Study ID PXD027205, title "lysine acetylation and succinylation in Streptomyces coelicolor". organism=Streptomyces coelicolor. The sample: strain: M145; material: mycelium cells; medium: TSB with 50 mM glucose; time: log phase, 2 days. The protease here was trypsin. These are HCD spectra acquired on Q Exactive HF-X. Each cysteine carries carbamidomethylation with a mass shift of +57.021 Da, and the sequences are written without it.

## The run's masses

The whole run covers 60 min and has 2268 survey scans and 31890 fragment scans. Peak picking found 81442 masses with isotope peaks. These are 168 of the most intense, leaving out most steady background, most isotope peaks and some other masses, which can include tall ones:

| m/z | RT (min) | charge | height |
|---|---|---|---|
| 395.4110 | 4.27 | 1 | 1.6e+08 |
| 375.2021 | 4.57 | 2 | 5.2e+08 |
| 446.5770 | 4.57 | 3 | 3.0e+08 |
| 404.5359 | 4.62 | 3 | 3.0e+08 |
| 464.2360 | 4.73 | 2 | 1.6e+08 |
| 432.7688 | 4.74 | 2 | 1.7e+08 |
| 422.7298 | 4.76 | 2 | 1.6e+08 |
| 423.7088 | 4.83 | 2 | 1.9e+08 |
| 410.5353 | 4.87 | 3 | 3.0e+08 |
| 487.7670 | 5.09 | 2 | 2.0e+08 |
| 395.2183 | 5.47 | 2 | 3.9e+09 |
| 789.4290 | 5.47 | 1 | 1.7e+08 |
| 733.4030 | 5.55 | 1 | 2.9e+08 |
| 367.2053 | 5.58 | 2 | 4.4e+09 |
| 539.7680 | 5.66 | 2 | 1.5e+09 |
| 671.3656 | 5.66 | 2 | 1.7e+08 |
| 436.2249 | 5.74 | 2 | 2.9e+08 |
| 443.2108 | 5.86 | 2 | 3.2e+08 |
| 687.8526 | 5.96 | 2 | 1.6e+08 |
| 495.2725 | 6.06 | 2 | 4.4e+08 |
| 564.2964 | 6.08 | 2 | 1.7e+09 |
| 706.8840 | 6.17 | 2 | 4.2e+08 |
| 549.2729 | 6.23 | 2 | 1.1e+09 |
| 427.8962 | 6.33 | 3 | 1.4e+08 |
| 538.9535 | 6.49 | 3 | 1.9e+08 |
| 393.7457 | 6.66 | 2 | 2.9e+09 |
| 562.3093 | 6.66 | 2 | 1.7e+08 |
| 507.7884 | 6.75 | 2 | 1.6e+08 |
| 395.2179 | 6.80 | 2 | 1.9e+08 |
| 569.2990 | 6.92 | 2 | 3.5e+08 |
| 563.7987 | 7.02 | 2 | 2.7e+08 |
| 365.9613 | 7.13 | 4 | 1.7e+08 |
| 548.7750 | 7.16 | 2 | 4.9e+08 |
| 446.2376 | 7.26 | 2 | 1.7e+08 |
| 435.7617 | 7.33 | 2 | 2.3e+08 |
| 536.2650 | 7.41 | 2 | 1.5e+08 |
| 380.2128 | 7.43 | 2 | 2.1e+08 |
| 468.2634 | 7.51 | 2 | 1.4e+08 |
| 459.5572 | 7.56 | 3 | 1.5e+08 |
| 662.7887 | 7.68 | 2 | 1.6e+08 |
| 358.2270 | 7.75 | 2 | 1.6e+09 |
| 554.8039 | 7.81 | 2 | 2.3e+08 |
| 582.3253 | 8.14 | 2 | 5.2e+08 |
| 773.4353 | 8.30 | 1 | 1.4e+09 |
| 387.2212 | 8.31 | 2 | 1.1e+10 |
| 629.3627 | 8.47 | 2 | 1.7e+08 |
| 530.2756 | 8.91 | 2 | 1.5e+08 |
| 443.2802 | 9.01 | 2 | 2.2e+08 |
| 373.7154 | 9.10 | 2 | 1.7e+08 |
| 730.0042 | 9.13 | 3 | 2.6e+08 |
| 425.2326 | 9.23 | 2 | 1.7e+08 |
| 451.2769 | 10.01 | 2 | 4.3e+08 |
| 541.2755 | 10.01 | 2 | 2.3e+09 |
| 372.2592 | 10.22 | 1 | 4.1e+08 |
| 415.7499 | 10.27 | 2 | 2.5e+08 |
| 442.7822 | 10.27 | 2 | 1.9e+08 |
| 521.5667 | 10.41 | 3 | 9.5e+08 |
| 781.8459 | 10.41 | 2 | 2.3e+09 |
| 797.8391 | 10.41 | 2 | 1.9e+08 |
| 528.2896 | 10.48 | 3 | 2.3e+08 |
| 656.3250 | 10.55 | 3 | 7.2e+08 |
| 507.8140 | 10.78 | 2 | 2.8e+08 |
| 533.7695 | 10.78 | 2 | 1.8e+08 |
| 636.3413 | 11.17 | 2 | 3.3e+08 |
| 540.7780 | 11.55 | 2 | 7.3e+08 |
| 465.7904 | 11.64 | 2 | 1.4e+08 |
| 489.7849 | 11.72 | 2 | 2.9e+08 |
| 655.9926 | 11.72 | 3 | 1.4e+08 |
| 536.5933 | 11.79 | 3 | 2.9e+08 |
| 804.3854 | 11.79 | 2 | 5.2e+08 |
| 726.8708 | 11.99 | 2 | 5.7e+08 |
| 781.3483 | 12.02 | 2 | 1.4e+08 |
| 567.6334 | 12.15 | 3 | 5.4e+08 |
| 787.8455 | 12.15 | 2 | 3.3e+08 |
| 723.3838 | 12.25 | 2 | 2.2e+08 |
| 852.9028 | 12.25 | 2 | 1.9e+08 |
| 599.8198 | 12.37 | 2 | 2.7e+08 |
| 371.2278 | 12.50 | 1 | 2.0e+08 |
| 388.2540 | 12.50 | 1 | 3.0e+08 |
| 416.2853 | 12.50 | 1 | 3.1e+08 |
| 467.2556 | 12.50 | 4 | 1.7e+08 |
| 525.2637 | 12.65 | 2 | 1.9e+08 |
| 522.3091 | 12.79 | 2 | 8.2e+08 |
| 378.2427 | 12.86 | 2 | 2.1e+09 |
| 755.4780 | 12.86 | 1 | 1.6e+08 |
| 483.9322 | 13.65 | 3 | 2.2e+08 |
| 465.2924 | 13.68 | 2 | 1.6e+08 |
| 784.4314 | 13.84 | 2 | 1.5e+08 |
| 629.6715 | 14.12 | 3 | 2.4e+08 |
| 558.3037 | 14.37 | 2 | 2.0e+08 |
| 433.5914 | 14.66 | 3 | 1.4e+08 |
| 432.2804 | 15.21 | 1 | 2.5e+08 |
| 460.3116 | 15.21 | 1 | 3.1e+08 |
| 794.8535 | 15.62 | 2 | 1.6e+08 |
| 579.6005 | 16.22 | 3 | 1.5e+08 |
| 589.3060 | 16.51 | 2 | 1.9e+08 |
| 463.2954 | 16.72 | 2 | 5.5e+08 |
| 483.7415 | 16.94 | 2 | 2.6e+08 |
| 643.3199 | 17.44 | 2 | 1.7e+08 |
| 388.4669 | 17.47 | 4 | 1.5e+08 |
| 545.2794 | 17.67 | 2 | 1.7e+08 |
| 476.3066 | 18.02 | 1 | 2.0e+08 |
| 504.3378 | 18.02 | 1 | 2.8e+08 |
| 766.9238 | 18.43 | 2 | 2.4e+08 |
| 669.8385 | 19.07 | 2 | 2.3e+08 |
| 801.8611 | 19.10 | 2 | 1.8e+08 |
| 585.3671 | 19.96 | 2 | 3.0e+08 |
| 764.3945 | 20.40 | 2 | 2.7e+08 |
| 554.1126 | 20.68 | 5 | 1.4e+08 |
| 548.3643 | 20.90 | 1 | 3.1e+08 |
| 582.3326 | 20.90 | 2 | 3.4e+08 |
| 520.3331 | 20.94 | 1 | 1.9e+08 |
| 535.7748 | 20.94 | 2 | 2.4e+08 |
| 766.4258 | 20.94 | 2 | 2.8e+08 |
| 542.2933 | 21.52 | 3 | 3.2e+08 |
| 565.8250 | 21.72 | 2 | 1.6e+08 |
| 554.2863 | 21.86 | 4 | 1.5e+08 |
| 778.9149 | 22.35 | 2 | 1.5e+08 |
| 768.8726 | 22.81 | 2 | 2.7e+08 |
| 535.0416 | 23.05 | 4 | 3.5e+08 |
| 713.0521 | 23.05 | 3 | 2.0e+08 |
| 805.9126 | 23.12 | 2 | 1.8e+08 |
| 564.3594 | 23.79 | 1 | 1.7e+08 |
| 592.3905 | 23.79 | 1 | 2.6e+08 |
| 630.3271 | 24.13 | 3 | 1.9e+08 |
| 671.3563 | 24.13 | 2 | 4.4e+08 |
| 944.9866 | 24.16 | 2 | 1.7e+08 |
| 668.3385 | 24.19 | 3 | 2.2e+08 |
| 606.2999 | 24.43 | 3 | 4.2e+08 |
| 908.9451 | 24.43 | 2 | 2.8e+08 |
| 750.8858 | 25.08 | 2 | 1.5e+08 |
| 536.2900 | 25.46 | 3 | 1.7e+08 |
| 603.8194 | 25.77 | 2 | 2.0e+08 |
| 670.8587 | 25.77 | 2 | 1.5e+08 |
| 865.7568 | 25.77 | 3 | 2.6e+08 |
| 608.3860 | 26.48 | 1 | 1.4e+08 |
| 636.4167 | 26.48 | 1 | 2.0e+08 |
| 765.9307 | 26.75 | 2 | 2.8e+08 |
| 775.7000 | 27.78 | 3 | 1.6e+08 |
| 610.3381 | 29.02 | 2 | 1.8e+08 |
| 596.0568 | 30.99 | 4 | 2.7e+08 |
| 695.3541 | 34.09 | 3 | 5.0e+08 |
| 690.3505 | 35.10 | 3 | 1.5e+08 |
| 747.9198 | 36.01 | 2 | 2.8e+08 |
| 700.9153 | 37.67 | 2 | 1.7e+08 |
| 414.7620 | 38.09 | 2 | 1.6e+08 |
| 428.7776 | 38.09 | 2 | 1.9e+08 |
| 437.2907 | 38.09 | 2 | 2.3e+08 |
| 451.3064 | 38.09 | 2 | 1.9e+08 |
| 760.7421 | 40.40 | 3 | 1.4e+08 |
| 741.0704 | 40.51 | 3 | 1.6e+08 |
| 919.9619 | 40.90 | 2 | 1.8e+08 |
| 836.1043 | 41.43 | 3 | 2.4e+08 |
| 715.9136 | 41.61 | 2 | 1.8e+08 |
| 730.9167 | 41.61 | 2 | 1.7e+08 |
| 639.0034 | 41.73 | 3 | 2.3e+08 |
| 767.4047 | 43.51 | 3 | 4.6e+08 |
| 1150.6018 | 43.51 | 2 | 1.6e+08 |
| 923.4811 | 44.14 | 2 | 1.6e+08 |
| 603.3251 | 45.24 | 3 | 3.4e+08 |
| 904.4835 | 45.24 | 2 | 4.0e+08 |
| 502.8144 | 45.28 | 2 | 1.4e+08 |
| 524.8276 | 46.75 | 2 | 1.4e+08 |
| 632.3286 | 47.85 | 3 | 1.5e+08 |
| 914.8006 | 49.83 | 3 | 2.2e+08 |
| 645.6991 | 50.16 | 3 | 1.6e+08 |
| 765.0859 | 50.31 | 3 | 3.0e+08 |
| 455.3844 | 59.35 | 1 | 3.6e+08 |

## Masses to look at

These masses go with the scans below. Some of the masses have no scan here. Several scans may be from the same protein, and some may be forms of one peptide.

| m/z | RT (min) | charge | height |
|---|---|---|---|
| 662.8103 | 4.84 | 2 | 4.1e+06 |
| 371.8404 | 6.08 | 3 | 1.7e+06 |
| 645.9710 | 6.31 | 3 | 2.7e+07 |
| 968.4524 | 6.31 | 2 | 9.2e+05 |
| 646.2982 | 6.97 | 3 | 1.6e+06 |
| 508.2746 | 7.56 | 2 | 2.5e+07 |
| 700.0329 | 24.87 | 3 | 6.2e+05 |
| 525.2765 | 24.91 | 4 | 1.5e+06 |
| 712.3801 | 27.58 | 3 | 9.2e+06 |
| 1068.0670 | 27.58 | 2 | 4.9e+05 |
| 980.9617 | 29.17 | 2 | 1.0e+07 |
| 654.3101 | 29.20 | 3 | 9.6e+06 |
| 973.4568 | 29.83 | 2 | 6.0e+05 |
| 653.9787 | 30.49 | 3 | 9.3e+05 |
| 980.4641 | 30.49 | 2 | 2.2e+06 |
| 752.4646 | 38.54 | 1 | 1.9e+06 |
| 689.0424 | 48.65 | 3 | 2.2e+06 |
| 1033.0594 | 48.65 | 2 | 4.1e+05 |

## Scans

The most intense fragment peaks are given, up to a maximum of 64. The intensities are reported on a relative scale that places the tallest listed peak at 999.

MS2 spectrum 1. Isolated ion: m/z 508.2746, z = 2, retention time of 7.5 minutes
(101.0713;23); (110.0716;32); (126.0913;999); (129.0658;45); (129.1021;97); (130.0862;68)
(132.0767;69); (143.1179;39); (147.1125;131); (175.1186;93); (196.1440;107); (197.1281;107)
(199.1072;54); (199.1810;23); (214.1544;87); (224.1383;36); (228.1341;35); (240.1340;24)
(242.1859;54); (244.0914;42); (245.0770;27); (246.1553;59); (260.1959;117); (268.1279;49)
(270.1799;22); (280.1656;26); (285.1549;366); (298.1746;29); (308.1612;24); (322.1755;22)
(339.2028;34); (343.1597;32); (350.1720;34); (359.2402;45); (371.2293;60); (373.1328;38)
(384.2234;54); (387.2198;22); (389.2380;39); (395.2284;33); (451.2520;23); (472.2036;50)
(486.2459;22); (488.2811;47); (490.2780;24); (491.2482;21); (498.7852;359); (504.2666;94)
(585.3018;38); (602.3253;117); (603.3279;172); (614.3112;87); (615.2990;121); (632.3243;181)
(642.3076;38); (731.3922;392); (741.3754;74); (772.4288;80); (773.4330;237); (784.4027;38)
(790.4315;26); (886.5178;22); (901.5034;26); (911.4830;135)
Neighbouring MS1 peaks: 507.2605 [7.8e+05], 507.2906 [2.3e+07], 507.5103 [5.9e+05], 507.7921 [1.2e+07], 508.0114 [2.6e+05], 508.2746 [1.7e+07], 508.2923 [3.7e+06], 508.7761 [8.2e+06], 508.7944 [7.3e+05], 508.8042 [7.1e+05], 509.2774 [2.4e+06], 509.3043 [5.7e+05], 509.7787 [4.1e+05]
Peak annotations: 101.0713 = Imm-Q; 126.0913 = Imm-K(ac)-NH3; 129.1021 = y1-H2O; 130.0862 = y1-NH3; 143.1179 = Imm-K(ac); 147.1125 = y1; 242.1859 = y2-H2O; 260.1959 = y2; 268.1279 = b2-NH3; 285.1549 = b2; 343.1597 = int. VQD; 371.2293 = y3-H2O; 373.1328 = int. QDE; 384.2234 = b3; 389.2380 = y3; 451.2520 = y7²⁺; 472.2036 = int. VQDE; 504.2666 = y4; 614.3112 = y5-H2O; 615.2990 = y5-NH3; 632.3243 = y5; 731.3922 = y6; 901.5034 = y7
Sequence: NK(ac)VQDELK
Match confidence: very high
Protein: Clp-family ATP-binding protease (SCO3373, Q9S6T8)

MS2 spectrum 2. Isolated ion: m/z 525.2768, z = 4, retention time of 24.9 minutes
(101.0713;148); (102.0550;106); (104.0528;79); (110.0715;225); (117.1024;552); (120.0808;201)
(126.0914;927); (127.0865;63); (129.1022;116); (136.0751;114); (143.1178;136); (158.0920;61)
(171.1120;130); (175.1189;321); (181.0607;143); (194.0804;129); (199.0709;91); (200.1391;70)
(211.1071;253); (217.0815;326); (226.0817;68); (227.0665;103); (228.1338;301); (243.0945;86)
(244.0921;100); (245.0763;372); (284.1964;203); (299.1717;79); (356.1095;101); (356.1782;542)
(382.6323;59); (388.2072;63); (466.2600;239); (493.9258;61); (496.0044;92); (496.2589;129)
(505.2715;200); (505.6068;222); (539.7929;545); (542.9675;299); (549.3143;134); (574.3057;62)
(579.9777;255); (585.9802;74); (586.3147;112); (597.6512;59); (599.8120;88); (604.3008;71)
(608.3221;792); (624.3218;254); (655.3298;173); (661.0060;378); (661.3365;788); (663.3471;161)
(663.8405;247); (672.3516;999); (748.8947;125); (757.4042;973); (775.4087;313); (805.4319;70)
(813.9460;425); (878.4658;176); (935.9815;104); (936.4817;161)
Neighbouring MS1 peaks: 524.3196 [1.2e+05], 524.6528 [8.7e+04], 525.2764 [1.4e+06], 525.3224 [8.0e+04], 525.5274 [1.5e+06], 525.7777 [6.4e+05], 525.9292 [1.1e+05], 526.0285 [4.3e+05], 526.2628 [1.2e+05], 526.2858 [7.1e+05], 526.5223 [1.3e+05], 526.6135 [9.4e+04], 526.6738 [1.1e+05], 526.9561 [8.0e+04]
Peak annotations: 101.0713 = Imm-Q; 102.0550 = Imm-E; 110.0715 = Imm-H; 120.0808 = Imm-F; 126.0914 = Imm-K(ac)-NH3; 143.1178 = Imm-K(ac); 158.0920 = y1-NH3; 175.1189 = y1; 200.1391 = a2; 211.1071 = b2-NH3; 217.0815 = int. DE-CO; 227.0665 = int. DE-H2O; 228.1338 = b2; 244.0921 = int. QD; 245.0763 = int. DE; 284.1964 = int. LK(ac); 299.1717 = int. K(ac)Q; 388.2072 = y6²⁺; 466.2600 = y7²⁺; 505.2715 = y11³⁺; 505.6068 = y11³⁺ iso1; 539.7929 = y8²⁺; 542.9675 = y12³⁺; 549.3143 = y4; 585.9802 = y13³⁺; 586.3147 = y13³⁺ iso1; 599.8120 = y9-NH3²⁺; 608.3221 = y9²⁺; 624.3218 = y14³⁺; 661.3365 = y5-NH3; 663.3471 = y10-H2O²⁺; 663.8405 = y10-NH3²⁺; 672.3516 = y10²⁺; 748.8947 = y11-NH3²⁺; 757.4042 = y11²⁺; 775.4087 = y6; 805.4319 = y12-NH3²⁺; 813.9460 = y12²⁺; 878.4658 = y13²⁺; 935.9815 = y14²⁺; 936.4817 = y14²⁺ iso1
Sequence: VQDELK(ac)QHFRPEFLNR
Match confidence: very high
Protein: Clp-family ATP-binding protease (SCO3373, Q9S6T8)

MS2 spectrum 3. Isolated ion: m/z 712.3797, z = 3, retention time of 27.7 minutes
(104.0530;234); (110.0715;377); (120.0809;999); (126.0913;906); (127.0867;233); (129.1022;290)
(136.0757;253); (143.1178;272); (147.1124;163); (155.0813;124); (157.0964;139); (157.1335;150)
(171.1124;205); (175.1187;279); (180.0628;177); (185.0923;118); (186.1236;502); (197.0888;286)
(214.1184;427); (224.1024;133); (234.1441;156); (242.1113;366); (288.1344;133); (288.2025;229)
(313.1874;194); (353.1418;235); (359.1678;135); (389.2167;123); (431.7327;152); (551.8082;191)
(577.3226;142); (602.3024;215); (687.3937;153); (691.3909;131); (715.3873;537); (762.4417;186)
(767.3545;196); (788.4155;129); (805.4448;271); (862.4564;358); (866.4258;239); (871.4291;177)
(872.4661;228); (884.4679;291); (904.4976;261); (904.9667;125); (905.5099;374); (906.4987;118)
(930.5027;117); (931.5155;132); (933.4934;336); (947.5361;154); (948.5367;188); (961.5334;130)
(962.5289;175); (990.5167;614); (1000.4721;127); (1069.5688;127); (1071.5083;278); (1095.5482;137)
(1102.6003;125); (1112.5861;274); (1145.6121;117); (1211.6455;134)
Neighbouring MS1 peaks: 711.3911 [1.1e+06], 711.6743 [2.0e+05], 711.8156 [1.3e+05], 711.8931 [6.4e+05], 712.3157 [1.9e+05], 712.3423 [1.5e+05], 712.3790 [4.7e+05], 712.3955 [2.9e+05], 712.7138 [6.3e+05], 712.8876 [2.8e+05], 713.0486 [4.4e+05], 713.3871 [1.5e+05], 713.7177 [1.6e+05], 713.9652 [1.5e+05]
Peak annotations: 120.0809 = Imm-F; 129.1022 = y1-H2O; 147.1124 = y1; 214.1184 = int. GVG; 224.1024 = int. GPS-H2O; 234.1441 = y2; 242.1113 = int. GPS; 389.2167 = int. IFAG; 431.7327 = b8²⁺; 577.3226 = y5; 602.3024 = b6; 687.3937 = a7; 715.3873 = b7; 788.4155 = y7-NH3; 805.4448 = y7; 862.4564 = b8; 884.4679 = y17²⁺; 904.4976 = y8; 933.4934 = b9; 961.5334 = y9; 990.5167 = b10; 1069.5688 = b11-H2O; 1145.6121 = y11
Sequence: RPGGSFIFAGPSGVGK(carb)TELSK
Match confidence: high
Protein: Clp-family ATP-binding protease (SCO3373, Q9S6T8)

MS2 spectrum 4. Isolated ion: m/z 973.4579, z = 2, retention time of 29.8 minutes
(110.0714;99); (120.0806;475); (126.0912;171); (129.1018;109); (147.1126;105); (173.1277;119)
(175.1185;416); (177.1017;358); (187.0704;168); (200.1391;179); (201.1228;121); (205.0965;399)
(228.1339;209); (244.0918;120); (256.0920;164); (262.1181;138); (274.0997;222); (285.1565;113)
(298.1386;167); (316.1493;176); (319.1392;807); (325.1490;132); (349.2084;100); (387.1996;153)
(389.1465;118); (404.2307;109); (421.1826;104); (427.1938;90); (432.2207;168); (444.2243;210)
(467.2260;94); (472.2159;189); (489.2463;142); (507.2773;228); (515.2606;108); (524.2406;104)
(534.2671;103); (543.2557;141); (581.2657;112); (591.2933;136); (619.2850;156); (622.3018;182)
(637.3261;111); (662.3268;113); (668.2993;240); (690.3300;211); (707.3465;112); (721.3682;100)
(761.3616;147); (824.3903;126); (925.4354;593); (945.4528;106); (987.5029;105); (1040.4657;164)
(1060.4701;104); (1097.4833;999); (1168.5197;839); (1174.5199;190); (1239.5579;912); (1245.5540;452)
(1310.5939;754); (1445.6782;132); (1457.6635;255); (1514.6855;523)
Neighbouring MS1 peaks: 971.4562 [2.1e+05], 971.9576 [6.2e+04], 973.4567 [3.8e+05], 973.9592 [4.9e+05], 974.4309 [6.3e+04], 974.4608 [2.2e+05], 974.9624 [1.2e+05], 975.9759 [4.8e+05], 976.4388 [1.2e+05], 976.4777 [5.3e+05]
Peak annotations: 120.0806 = Imm-F; 175.1185 = y1; 177.1017 = a2; 200.1391 = int. NL-CO; 205.0965 = b2; 228.1339 = int. NL; 244.0918 = int. AGD; 262.1181 = int. FN; 285.1565 = int. NLG; 319.1392 = b3; 404.2307 = a4; 432.2207 = b4; 467.2260 = y3; 472.2159 = b5-NH3; 489.2463 = b5; 581.2657 = y4; 619.2850 = b6-NH3; 668.2993 = y5; 690.3300 = b7-NH3; 707.3465 = b7; 761.3616 = b8-NH3; 824.3903 = y6; 925.4354 = y7; 1040.4657 = y8; 1097.4833 = y9; 1168.5197 = y10; 1239.5579 = y11; 1310.5939 = y12; 1457.6635 = y13; 1514.6855 = y14
Sequence: GFNLGFAAAGDTK(fo)SNYER
Match confidence: high
Protein: Clp-family ATP-binding protease (SCO3373, Q9S6T8)

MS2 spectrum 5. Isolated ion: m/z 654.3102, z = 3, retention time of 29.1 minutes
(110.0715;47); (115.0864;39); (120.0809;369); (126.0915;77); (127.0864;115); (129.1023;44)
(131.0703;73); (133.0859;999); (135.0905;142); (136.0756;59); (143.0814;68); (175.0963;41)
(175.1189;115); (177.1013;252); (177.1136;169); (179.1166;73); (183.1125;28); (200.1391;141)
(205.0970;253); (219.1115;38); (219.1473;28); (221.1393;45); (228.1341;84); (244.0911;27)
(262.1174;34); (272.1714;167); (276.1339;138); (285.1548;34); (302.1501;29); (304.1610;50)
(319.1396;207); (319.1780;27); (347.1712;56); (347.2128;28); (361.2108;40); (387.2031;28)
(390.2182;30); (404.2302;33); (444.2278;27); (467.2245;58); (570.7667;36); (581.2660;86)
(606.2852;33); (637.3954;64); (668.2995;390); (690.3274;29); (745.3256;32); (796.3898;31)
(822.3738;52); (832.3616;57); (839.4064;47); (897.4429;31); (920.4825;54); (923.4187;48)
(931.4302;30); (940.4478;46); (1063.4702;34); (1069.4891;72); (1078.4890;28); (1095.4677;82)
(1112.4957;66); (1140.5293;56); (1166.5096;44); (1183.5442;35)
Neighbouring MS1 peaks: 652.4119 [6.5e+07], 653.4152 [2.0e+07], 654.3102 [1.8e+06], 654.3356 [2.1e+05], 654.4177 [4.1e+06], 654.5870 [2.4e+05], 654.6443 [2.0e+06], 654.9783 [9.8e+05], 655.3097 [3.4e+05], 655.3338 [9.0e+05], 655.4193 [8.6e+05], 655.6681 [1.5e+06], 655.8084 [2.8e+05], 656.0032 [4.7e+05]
Peak annotations: nothing assigned
Sequence: not identified

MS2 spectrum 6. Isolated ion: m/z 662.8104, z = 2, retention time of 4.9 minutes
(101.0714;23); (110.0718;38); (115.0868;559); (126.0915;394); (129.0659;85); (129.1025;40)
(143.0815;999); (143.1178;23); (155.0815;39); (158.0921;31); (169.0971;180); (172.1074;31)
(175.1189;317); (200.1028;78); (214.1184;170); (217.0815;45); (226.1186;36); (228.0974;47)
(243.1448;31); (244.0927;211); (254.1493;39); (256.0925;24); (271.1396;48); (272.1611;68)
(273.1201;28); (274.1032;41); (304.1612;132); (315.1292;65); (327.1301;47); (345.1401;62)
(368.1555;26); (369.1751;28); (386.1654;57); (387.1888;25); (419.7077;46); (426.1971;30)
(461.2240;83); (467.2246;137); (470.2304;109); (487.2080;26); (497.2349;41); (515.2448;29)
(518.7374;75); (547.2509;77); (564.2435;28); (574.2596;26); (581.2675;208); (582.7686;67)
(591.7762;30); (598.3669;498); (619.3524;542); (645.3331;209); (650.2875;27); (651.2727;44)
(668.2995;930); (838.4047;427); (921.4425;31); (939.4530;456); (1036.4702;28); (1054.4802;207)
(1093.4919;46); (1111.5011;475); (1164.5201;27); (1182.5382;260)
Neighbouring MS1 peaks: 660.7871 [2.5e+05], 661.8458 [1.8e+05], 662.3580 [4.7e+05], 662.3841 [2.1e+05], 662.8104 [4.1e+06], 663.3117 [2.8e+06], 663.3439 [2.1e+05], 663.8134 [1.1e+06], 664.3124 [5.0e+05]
Relative to scan 4, the neutral mass is about 621.30 Da lighter. Shared peaks include that scan's y1, y3, y4 and y5.
Peak annotations: 101.0714 = int. AG-CO; 115.0868 = a2; 126.0915 = Imm-K(ac)-NH3; 129.0659 = int. AG; 143.0815 = b2; 143.1178 = Imm-K(ac); 158.0921 = y1-NH3; 175.1189 = y1; 200.1028 = int. AAG; 214.1184 = b3; 217.0815 = int. DT; 243.1448 = a4; 244.0927 = int. AGD; 254.1493 = int. TK(ac)-H2O; 256.0925 = int. GDT-H2O; 271.1396 = b4; 272.1611 = int. TK(ac); 274.1032 = int. GDT; 304.1612 = y2; 315.1292 = int. AAGD; 345.1401 = int. AGDT; 368.1555 = b5-H2O; 369.1751 = int. DTK(ac)-H2O; 386.1654 = b5; 387.1888 = int. DTK(ac); 419.7077 = y6²⁺; 461.2240 = y7-H2O²⁺; 467.2246 = y3; 470.2304 = y7²⁺; 518.7374 = y8-H2O²⁺; 547.2509 = y9-H2O²⁺; 564.2435 = y4-NH3; 581.2675 = y4; 582.7686 = y10-H2O²⁺; 591.7762 = y10²⁺; 650.2875 = y5-H2O; 651.2727 = y5-NH3; 668.2995 = y5; 838.4047 = y6; 921.4425 = y7-H2O; 939.4530 = y7; 1036.4702 = y8-H2O; 1054.4802 = y8; 1093.4919 = y9-H2O; 1111.5011 = y9; 1164.5201 = y10-H2O; 1182.5382 = y10
Sequence: AAAGDTK(ac)SNYER
Match confidence: very high
Protein: Clp-family ATP-binding protease (SCO3373, Q9S6T8)

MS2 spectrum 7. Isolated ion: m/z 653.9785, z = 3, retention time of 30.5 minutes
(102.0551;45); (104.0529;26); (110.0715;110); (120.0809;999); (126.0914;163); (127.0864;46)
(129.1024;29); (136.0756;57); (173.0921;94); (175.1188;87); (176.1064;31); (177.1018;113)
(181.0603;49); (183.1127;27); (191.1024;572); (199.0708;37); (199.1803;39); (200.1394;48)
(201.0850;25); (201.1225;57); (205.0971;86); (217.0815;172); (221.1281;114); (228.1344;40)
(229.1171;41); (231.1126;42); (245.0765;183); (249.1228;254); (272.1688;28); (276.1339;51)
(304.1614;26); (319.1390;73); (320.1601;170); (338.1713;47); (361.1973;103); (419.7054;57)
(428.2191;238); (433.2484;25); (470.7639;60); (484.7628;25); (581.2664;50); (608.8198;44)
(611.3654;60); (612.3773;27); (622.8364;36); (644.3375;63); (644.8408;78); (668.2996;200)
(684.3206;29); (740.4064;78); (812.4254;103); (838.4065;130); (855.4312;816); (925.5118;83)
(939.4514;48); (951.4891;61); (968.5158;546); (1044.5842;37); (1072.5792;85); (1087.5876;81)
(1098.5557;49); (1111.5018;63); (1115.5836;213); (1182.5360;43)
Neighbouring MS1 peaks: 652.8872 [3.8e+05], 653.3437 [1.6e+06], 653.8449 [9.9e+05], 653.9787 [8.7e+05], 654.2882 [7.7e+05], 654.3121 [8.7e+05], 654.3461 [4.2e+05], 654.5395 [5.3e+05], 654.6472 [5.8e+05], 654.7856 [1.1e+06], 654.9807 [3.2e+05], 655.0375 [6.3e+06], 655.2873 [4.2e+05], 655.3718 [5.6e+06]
Relative to scan 6, this peptide measures about 635.31 Da heavier. Shared peaks include scan 6's y2, y4, y5, y6, y6²⁺, y7, y9 and y10.
Peak annotations: 102.0551 = Imm-E; 120.0809 = Imm-F; 126.0914 = Imm-K(ac)-NH3; 136.0756 = Imm-Y; 175.1188 = y1; 177.1018 = a2; 205.0971 = b2; 276.1339 = int. GFA; 304.1614 = y2; 319.1390 = b3; 419.7054 = y6²⁺; 581.2664 = y4; 668.2996 = y5; 838.4065 = y6; 939.4514 = y7; 1111.5018 = y9; 1182.5360 = y10
Sequence: GFNLGFAAAGDTK(ac)SNYER
Match confidence: very high
Protein: Clp-family ATP-binding protease (SCO3373, Q9S6T8)

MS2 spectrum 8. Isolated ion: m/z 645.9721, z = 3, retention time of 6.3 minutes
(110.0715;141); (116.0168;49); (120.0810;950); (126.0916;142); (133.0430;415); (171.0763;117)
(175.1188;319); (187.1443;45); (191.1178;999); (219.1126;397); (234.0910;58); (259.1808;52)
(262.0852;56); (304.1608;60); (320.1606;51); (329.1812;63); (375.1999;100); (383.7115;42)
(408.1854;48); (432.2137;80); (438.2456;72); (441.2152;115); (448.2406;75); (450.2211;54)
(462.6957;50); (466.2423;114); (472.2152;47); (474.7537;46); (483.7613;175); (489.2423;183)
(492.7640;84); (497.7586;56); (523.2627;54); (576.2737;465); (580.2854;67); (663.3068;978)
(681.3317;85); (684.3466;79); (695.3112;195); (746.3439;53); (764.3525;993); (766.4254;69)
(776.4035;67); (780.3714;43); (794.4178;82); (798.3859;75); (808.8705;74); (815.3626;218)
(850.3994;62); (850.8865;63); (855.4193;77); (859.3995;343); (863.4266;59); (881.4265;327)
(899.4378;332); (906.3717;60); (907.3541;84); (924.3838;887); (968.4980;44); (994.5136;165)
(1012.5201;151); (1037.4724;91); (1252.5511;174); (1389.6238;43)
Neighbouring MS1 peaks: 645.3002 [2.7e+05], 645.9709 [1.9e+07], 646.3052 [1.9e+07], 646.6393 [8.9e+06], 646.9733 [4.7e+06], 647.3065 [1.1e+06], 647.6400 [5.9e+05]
Peak annotations: 110.0715 = Imm-H; 120.0810 = Imm-F; 126.0916 = Imm-K(ac)-NH3; 133.0430 = Imm-C(cam); 175.1188 = y1; 191.1178 = a2; 219.1126 = b2; 234.0910 = int. CT-CO; 262.0852 = int. CT; 304.1608 = y2; 320.1606 = b3; 329.1812 = int. TGK(ac); 375.1999 = y3; 441.2152 = b9-H2O²⁺; 450.2211 = b9²⁺; 462.6957 = y8²⁺; 466.2423 = int. TGK(ac)H; 472.2152 = y4-NH3; 489.2423 = y4; 497.7586 = b10-H2O²⁺; 576.2737 = y5; 663.3068 = y6; 684.3466 = b6; 695.3112 = y13²⁺; 746.3439 = y7-H2O; 764.3525 = y7; 780.3714 = y14²⁺; 798.3859 = b8; 808.8705 = y15²⁺; 850.3994 = y16-H2O²⁺; 850.8865 = y16-NH3²⁺; 859.3995 = y16²⁺; 881.4265 = b9-H2O; 899.4378 = b9; 906.3717 = y8-H2O; 907.3541 = y8-NH3; 924.3838 = y8; 994.5136 = b10-H2O; 1012.5201 = b10; 1037.4724 = y9; 1252.5511 = y12; 1389.6238 = y13
Sequence: AFTGK(ac)HGGTICTSSNAER
Match confidence: very high
Protein: Quinolinate synthase (nadA, Q9F364)

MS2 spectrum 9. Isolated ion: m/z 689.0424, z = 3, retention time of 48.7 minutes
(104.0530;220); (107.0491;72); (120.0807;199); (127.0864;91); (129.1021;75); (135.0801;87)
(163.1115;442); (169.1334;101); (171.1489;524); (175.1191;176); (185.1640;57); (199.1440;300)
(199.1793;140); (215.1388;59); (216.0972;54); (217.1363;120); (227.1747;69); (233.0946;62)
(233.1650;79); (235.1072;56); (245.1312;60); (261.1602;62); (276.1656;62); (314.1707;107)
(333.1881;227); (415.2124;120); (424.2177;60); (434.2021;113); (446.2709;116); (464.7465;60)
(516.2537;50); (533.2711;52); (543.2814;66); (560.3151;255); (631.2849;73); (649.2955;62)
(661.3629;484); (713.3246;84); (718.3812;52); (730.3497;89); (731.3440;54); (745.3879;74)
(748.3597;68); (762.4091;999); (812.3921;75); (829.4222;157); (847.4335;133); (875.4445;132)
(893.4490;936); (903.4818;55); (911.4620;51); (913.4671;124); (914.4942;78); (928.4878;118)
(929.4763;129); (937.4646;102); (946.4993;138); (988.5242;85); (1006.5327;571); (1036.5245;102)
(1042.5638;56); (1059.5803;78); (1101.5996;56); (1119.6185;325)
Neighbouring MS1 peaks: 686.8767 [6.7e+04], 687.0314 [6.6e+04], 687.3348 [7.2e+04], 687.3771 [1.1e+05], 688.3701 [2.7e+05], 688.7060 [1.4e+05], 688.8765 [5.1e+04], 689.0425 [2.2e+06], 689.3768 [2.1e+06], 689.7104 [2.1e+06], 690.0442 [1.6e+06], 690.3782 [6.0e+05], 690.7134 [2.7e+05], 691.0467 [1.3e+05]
Peak annotations: 104.0530 = Imm-M; 120.0807 = Imm-F; 171.1489 = a2; 175.1191 = y1; 199.1440 = b2; 199.1793 = int. II-CO; 216.0972 = int. NT; 217.1363 = int. IM-CO; 227.1747 = int. II; 233.0946 = int. MT; 245.1312 = int. IM; 276.1656 = y2; 314.1707 = b3; 333.1881 = y3; 415.2124 = b7-H2O²⁺; 424.2177 = b7²⁺; 434.2021 = int. DFK(carb); 446.2709 = y4; 464.7465 = b8-H2O²⁺; 533.2711 = int. VDFK(carb); 560.3151 = y5; 661.3629 = y6; 745.3879 = y7-NH3; 762.4091 = y7; 829.4222 = b7-H2O; 847.4335 = b7; 875.4445 = y8-H2O; 893.4490 = y8; 928.4878 = b8-H2O; 929.4763 = b8-NH3; 946.4993 = b8; 988.5242 = y9-H2O; 1006.5327 = y9; 1042.5638 = b9-NH3; 1059.5803 = b9; 1101.5996 = y10-H2O; 1119.6185 = y10
Sequence: VVDFK(carb)NTVIIMTTNLGTR
Match confidence: high
Protein: Clp-family ATP-binding protease (SCO3373, Q9S6T8)

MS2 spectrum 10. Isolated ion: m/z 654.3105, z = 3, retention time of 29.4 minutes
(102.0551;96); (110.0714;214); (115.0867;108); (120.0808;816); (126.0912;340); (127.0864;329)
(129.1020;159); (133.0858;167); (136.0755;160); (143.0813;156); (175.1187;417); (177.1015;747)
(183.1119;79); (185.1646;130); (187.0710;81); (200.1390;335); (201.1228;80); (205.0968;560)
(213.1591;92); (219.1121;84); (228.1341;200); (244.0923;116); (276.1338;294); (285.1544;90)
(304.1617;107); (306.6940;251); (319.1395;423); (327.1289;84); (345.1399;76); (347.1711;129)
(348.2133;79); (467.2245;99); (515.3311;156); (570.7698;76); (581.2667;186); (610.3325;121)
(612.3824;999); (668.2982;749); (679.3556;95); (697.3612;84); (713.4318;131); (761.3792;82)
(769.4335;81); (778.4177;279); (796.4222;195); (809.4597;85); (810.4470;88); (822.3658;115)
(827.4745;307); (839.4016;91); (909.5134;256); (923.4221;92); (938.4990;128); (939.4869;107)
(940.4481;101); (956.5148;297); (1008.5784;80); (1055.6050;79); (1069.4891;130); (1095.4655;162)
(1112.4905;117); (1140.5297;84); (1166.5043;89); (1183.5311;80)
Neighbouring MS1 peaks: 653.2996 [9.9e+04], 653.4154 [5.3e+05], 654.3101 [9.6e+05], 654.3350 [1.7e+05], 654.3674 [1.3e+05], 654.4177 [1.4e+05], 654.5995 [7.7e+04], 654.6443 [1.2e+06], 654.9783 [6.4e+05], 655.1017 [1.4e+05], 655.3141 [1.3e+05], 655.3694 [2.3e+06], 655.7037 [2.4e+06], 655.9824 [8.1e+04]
Compared with scan 7, this peptide measures about 1.00 Da heavier. The peaks in common include scan 7's b2, b3, y1, y2, y4 and y5. Shifted by that mass: scan 7's y6 to 839.4016, y7 to 940.4481, y9 to 1112.4905, y10 to 1183.5311.
Peak annotations: 102.0551 = Imm-E; 120.0808 = Imm-F; 136.0755 = Imm-Y; 175.1187 = y1; 177.1015 = a2; 205.0968 = b2; 244.0923 = int. AGD; 276.1338 = int. GFA; 285.1544 = int. NLG; 304.1617 = y2; 319.1395 = b3; 345.1399 = int. AGDT; 347.1711 = int. GFAA; 467.2245 = y3; 581.2667 = y4; 668.2982 = y5; 822.3658 = y6-NH3; 839.4016 = y6; 923.4221 = y7-NH3; 940.4481 = y7; 1095.4655 = y9-NH3; 1112.4905 = y9; 1166.5043 = y10-NH3; 1183.5311 = y10
Sequence: GFNLGFAAAGDTK(carb)SNYER
Match confidence: high
Protein: Clp-family ATP-binding protease (SCO3373, Q9S6T8)

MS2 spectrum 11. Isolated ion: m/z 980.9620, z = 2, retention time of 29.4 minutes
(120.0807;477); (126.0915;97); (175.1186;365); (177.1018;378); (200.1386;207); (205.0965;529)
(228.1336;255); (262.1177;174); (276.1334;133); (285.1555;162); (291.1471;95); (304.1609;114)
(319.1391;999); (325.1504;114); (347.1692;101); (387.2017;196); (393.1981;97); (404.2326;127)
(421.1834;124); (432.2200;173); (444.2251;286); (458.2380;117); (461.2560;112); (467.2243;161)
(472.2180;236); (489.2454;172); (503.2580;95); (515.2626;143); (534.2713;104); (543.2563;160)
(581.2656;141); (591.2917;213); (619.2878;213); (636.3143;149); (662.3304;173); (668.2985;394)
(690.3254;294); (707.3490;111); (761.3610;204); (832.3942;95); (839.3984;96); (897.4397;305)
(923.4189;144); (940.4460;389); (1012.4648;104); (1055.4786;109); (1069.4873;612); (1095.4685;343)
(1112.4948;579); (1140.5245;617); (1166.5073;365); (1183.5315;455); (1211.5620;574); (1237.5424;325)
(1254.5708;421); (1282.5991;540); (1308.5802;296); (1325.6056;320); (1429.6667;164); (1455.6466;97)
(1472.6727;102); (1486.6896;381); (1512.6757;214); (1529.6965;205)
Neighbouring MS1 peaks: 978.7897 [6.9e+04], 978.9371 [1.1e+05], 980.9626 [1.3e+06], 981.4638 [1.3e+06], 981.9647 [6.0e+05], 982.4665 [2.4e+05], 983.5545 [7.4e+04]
The same neutral mass as scan 10, at another charge and at about the same time. The peaks in common include that scan's y2, y3, y4, y5, y6, y7, y9 and y10.
Peak annotations: 120.0807 = Imm-F; 175.1186 = y1; 177.1018 = a2; 200.1386 = int. NL-CO; 205.0965 = b2; 228.1336 = int. NL; 262.1177 = int. FN; 276.1334 = int. GFA; 285.1555 = int. NLG; 291.1471 = a3; 304.1609 = y2; 319.1391 = b3; 347.1692 = int. GFAA; 432.2200 = b4; 467.2243 = y3; 472.2180 = b5-NH3; 489.2454 = b5; 581.2656 = y4; 619.2878 = b6-NH3; 636.3143 = b6; 668.2985 = y5; 690.3254 = b7-NH3; 707.3490 = b7; 761.3610 = b8-NH3; 832.3942 = b9-NH3; 839.3984 = y6; 923.4189 = y7-NH3; 940.4460 = y7; 1055.4786 = y8; 1095.4685 = y9-NH3; 1112.4948 = y9; 1166.5073 = y10-NH3; 1183.5315 = y10; 1237.5424 = y11-NH3; 1254.5708 = y11; 1308.5802 = y12-NH3; 1325.6056 = y12; 1455.6466 = y13-NH3; 1472.6727 = y13; 1512.6757 = y14-NH3; 1529.6965 = y14
Sequence: GFNLGFAAAGDTK(carb)SNYER
Match confidence: high
Protein: Clp-family ATP-binding protease (SCO3373, Q9S6T8)

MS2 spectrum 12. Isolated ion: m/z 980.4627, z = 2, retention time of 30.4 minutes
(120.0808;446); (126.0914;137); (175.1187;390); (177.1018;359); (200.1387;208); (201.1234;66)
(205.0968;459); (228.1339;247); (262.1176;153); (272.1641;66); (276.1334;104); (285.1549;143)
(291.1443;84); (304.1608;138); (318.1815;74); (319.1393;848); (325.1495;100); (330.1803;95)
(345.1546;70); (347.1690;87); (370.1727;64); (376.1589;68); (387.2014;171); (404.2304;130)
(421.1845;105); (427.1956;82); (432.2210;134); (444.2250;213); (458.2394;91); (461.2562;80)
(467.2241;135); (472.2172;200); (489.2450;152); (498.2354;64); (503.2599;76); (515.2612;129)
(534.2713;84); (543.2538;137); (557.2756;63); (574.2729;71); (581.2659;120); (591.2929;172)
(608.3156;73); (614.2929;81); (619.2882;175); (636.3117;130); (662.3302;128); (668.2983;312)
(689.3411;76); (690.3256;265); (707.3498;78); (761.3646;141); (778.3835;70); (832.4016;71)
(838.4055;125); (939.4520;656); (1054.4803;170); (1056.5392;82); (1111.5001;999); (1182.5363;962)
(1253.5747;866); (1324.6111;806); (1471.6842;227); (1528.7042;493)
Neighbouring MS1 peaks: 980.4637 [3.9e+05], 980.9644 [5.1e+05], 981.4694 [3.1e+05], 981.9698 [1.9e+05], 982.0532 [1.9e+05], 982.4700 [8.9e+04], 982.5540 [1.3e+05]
The same neutral mass as scan 7, in a different charge state and at about the same time. Recurring here: scan 7's y1, y2, y4, y5, y6, y7, y9 and y10.
Peak annotations: 120.0808 = Imm-F; 126.0914 = Imm-K(ac)-NH3; 175.1187 = y1; 177.1018 = a2; 200.1387 = int. NL-CO; 205.0968 = b2; 228.1339 = int. NL; 262.1176 = int. FN; 276.1334 = int. GFA; 285.1549 = int. NLG; 291.1443 = a3; 304.1608 = y2; 318.1815 = int. LGF; 319.1393 = b3; 347.1690 = int. GFAA; 404.2304 = a4; 432.2210 = b4; 467.2241 = y3; 472.2172 = b5-NH3; 489.2450 = b5; 581.2659 = y4; 608.3156 = a6; 619.2882 = b6-NH3; 636.3117 = b6; 668.2983 = y5; 689.3411 = b7-H2O; 690.3256 = b14²⁺; 707.3498 = b7; 761.3646 = b8-NH3; 778.3835 = b8; 832.4016 = b9-NH3; 838.4055 = y6; 939.4520 = y7; 1054.4803 = y8; 1111.5001 = y9; 1182.5363 = y10; 1253.5747 = y11; 1324.6111 = y12; 1471.6842 = y13; 1528.7042 = y14
Sequence: GFNLGFAAAGDTK(ac)SNYER
Match confidence: very high
Protein: Clp-family ATP-binding protease (SCO3373, Q9S6T8)

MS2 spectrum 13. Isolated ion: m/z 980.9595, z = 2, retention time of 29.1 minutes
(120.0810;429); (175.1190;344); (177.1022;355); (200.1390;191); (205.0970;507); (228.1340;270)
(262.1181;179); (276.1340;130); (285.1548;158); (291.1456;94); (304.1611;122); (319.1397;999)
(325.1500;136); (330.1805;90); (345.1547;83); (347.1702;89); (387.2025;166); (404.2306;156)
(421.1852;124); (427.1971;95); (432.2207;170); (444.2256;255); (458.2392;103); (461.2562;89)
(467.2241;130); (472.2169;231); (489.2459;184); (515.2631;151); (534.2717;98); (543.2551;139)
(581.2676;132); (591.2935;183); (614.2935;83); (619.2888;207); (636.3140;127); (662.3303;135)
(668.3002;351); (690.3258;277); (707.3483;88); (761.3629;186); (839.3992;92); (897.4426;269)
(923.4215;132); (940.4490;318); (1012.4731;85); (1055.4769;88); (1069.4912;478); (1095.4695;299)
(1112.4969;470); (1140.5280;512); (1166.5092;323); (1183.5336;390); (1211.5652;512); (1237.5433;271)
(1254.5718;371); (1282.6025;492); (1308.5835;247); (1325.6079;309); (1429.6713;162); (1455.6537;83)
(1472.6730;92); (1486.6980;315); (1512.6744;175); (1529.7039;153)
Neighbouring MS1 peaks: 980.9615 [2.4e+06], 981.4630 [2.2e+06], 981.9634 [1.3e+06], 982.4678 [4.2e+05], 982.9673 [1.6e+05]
Same precursor as scan 11 and at about the same time. Recurring here: scan 11's y7, y8, y9, y10, y11, y12, y13 and y14.
Peak annotations: 120.0810 = Imm-F; 175.1190 = y1; 177.1022 = a2; 200.1390 = int. NL-CO; 205.0970 = b2; 228.1340 = int. NL; 262.1181 = int. FN; 276.1340 = int. GFA; 285.1548 = int. NLG; 291.1456 = a3; 304.1611 = y2; 319.1397 = b3; 347.1702 = int. GFAA; 404.2306 = a4; 432.2207 = b4; 467.2241 = y3; 472.2169 = b5-NH3; 489.2459 = b5; 581.2676 = y4; 619.2888 = b6-NH3; 636.3140 = b6; 668.3002 = y5; 690.3258 = b7-NH3; 707.3483 = b7; 761.3629 = b8-NH3; 839.3992 = y6; 923.4215 = y7-NH3; 940.4490 = y7; 1055.4769 = y8; 1095.4695 = y9-NH3; 1112.4969 = y9; 1166.5092 = y10-NH3; 1183.5336 = y10; 1237.5433 = y11-NH3; 1254.5718 = y11; 1308.5835 = y12-NH3; 1325.6079 = y12; 1455.6537 = y13-NH3; 1472.6730 = y13; 1512.6744 = y14-NH3; 1529.7039 = y14
Sequence: GFNLGFAAAGDTK(carb)SNYER
Match confidence: high
Protein: Clp-family ATP-binding protease (SCO3373, Q9S6T8)

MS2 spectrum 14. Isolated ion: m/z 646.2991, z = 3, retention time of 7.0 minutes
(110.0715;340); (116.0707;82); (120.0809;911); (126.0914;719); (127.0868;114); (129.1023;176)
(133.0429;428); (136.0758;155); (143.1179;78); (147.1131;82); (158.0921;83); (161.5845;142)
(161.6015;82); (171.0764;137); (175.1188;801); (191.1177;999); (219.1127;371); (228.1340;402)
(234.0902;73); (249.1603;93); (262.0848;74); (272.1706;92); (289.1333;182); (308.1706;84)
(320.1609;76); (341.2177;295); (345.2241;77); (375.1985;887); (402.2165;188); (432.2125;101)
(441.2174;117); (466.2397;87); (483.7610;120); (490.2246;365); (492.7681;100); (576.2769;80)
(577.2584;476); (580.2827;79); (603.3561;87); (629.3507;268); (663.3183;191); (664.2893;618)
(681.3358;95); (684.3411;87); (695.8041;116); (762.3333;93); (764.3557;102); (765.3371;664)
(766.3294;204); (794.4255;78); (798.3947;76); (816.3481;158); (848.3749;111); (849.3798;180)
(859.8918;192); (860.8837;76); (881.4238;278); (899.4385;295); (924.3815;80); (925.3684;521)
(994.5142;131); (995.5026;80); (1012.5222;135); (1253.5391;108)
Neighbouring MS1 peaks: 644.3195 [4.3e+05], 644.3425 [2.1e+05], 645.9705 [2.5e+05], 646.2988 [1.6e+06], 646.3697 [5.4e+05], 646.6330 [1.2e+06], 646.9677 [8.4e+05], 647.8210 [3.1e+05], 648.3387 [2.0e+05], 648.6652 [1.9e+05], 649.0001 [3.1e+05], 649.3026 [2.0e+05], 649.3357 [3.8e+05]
Relative to scan 8, the neutral mass is about 0.98 Da heavier. The peaks in common include scan 8's b2, b3, b6, b8, b9, b10, y1 and y3. Shifted by that mass: that scan's y4 to 490.2246, y5 to 577.2584, y6 to 664.2893, y7 to 765.3371, y8 to 925.3684.
Peak annotations: 110.0715 = Imm-H; 120.0809 = Imm-F; 126.0914 = Imm-K(ac)-NH3; 133.0429 = Imm-C(cam); 143.1179 = Imm-K(ac); 158.0921 = y1-NH3; 175.1188 = y1; 191.1177 = a2; 219.1127 = b2; 228.1340 = int. GK(ac); 234.0902 = int. CT-CO; 262.0848 = int. CT; 289.1333 = y5²⁺; 308.1706 = int. K(ac)H; 320.1609 = b3; 375.1985 = y3; 441.2174 = b9-H2O²⁺; 466.2397 = int. TGK(ac)H; 490.2246 = y4; 577.2584 = y5; 664.2893 = y6; 684.3411 = b6; 695.8041 = y13²⁺; 765.3371 = y7; 798.3947 = b8; 859.8918 = y16²⁺; 881.4238 = b9-H2O; 899.4385 = b9; 925.3684 = y8; 994.5142 = b10-H2O; 995.5026 = b10-NH3; 1012.5222 = b10; 1253.5391 = y12
Sequence: AFTGK(ac)HGGTICTSSN(deam)AER
Match confidence: high
Protein: Quinolinate synthase (nadA, Q9F364)

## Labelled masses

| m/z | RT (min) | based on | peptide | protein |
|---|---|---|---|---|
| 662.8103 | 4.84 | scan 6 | AAAGDTK(ac)SNYER | Clp-family ATP-binding protease (Q9S6T8) |
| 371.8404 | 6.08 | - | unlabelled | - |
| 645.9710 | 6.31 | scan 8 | AFTGK(ac)HGGTICTSSNAER | nadA |
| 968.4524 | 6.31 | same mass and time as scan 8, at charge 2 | AFTGK(ac)HGGTICTSSNAER | nadA |
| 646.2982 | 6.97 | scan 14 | AFTGK(ac)HGGTICTSSN(deam)AER | nadA |
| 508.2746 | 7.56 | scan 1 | NK(ac)VQDELK | Clp-family ATP-binding protease (Q9S6T8) |
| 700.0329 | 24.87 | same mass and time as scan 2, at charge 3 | VQDELK(ac)QHFRPEFLNR | Clp-family ATP-binding protease (Q9S6T8) |
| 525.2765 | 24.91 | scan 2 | VQDELK(ac)QHFRPEFLNR | Clp-family ATP-binding protease (Q9S6T8) |
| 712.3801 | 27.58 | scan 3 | RPGGSFIFAGPSGVGK(carb)TELSK | Clp-family ATP-binding protease (Q9S6T8) |
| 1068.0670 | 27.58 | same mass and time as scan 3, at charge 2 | RPGGSFIFAGPSGVGK(carb)TELSK | Clp-family ATP-binding protease (Q9S6T8) |
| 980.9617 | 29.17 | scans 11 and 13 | GFNLGFAAAGDTK(carb)SNYER | Clp-family ATP-binding protease (Q9S6T8) |
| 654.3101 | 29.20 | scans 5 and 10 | GFNLGFAAAGDTK(carb)SNYER | Clp-family ATP-binding protease (Q9S6T8) |
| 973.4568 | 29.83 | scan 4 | GFNLGFAAAGDTK(fo)SNYER | Clp-family ATP-binding protease (Q9S6T8) |
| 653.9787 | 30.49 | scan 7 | GFNLGFAAAGDTK(ac)SNYER | Clp-family ATP-binding protease (Q9S6T8) |
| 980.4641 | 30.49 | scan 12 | GFNLGFAAAGDTK(ac)SNYER | Clp-family ATP-binding protease (Q9S6T8) |
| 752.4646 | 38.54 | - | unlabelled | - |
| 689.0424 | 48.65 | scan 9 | VVDFK(carb)NTVIIMTTNLGTR | Clp-family ATP-binding protease (Q9S6T8) |
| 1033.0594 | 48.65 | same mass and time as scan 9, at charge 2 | VVDFK(carb)NTVIIMTTNLGTR | Clp-family ATP-binding protease (Q9S6T8) |

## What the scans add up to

- Scans 1, 2, 3, 4, 6, 7, 9, 10, 11, 12 and 13: 6 peptides of Clp-family ATP-binding protease (SCO3373, Q9S6T8). These scans cover residues 540-560, 650-667, 672-689 and 692-709 of its 841 residues.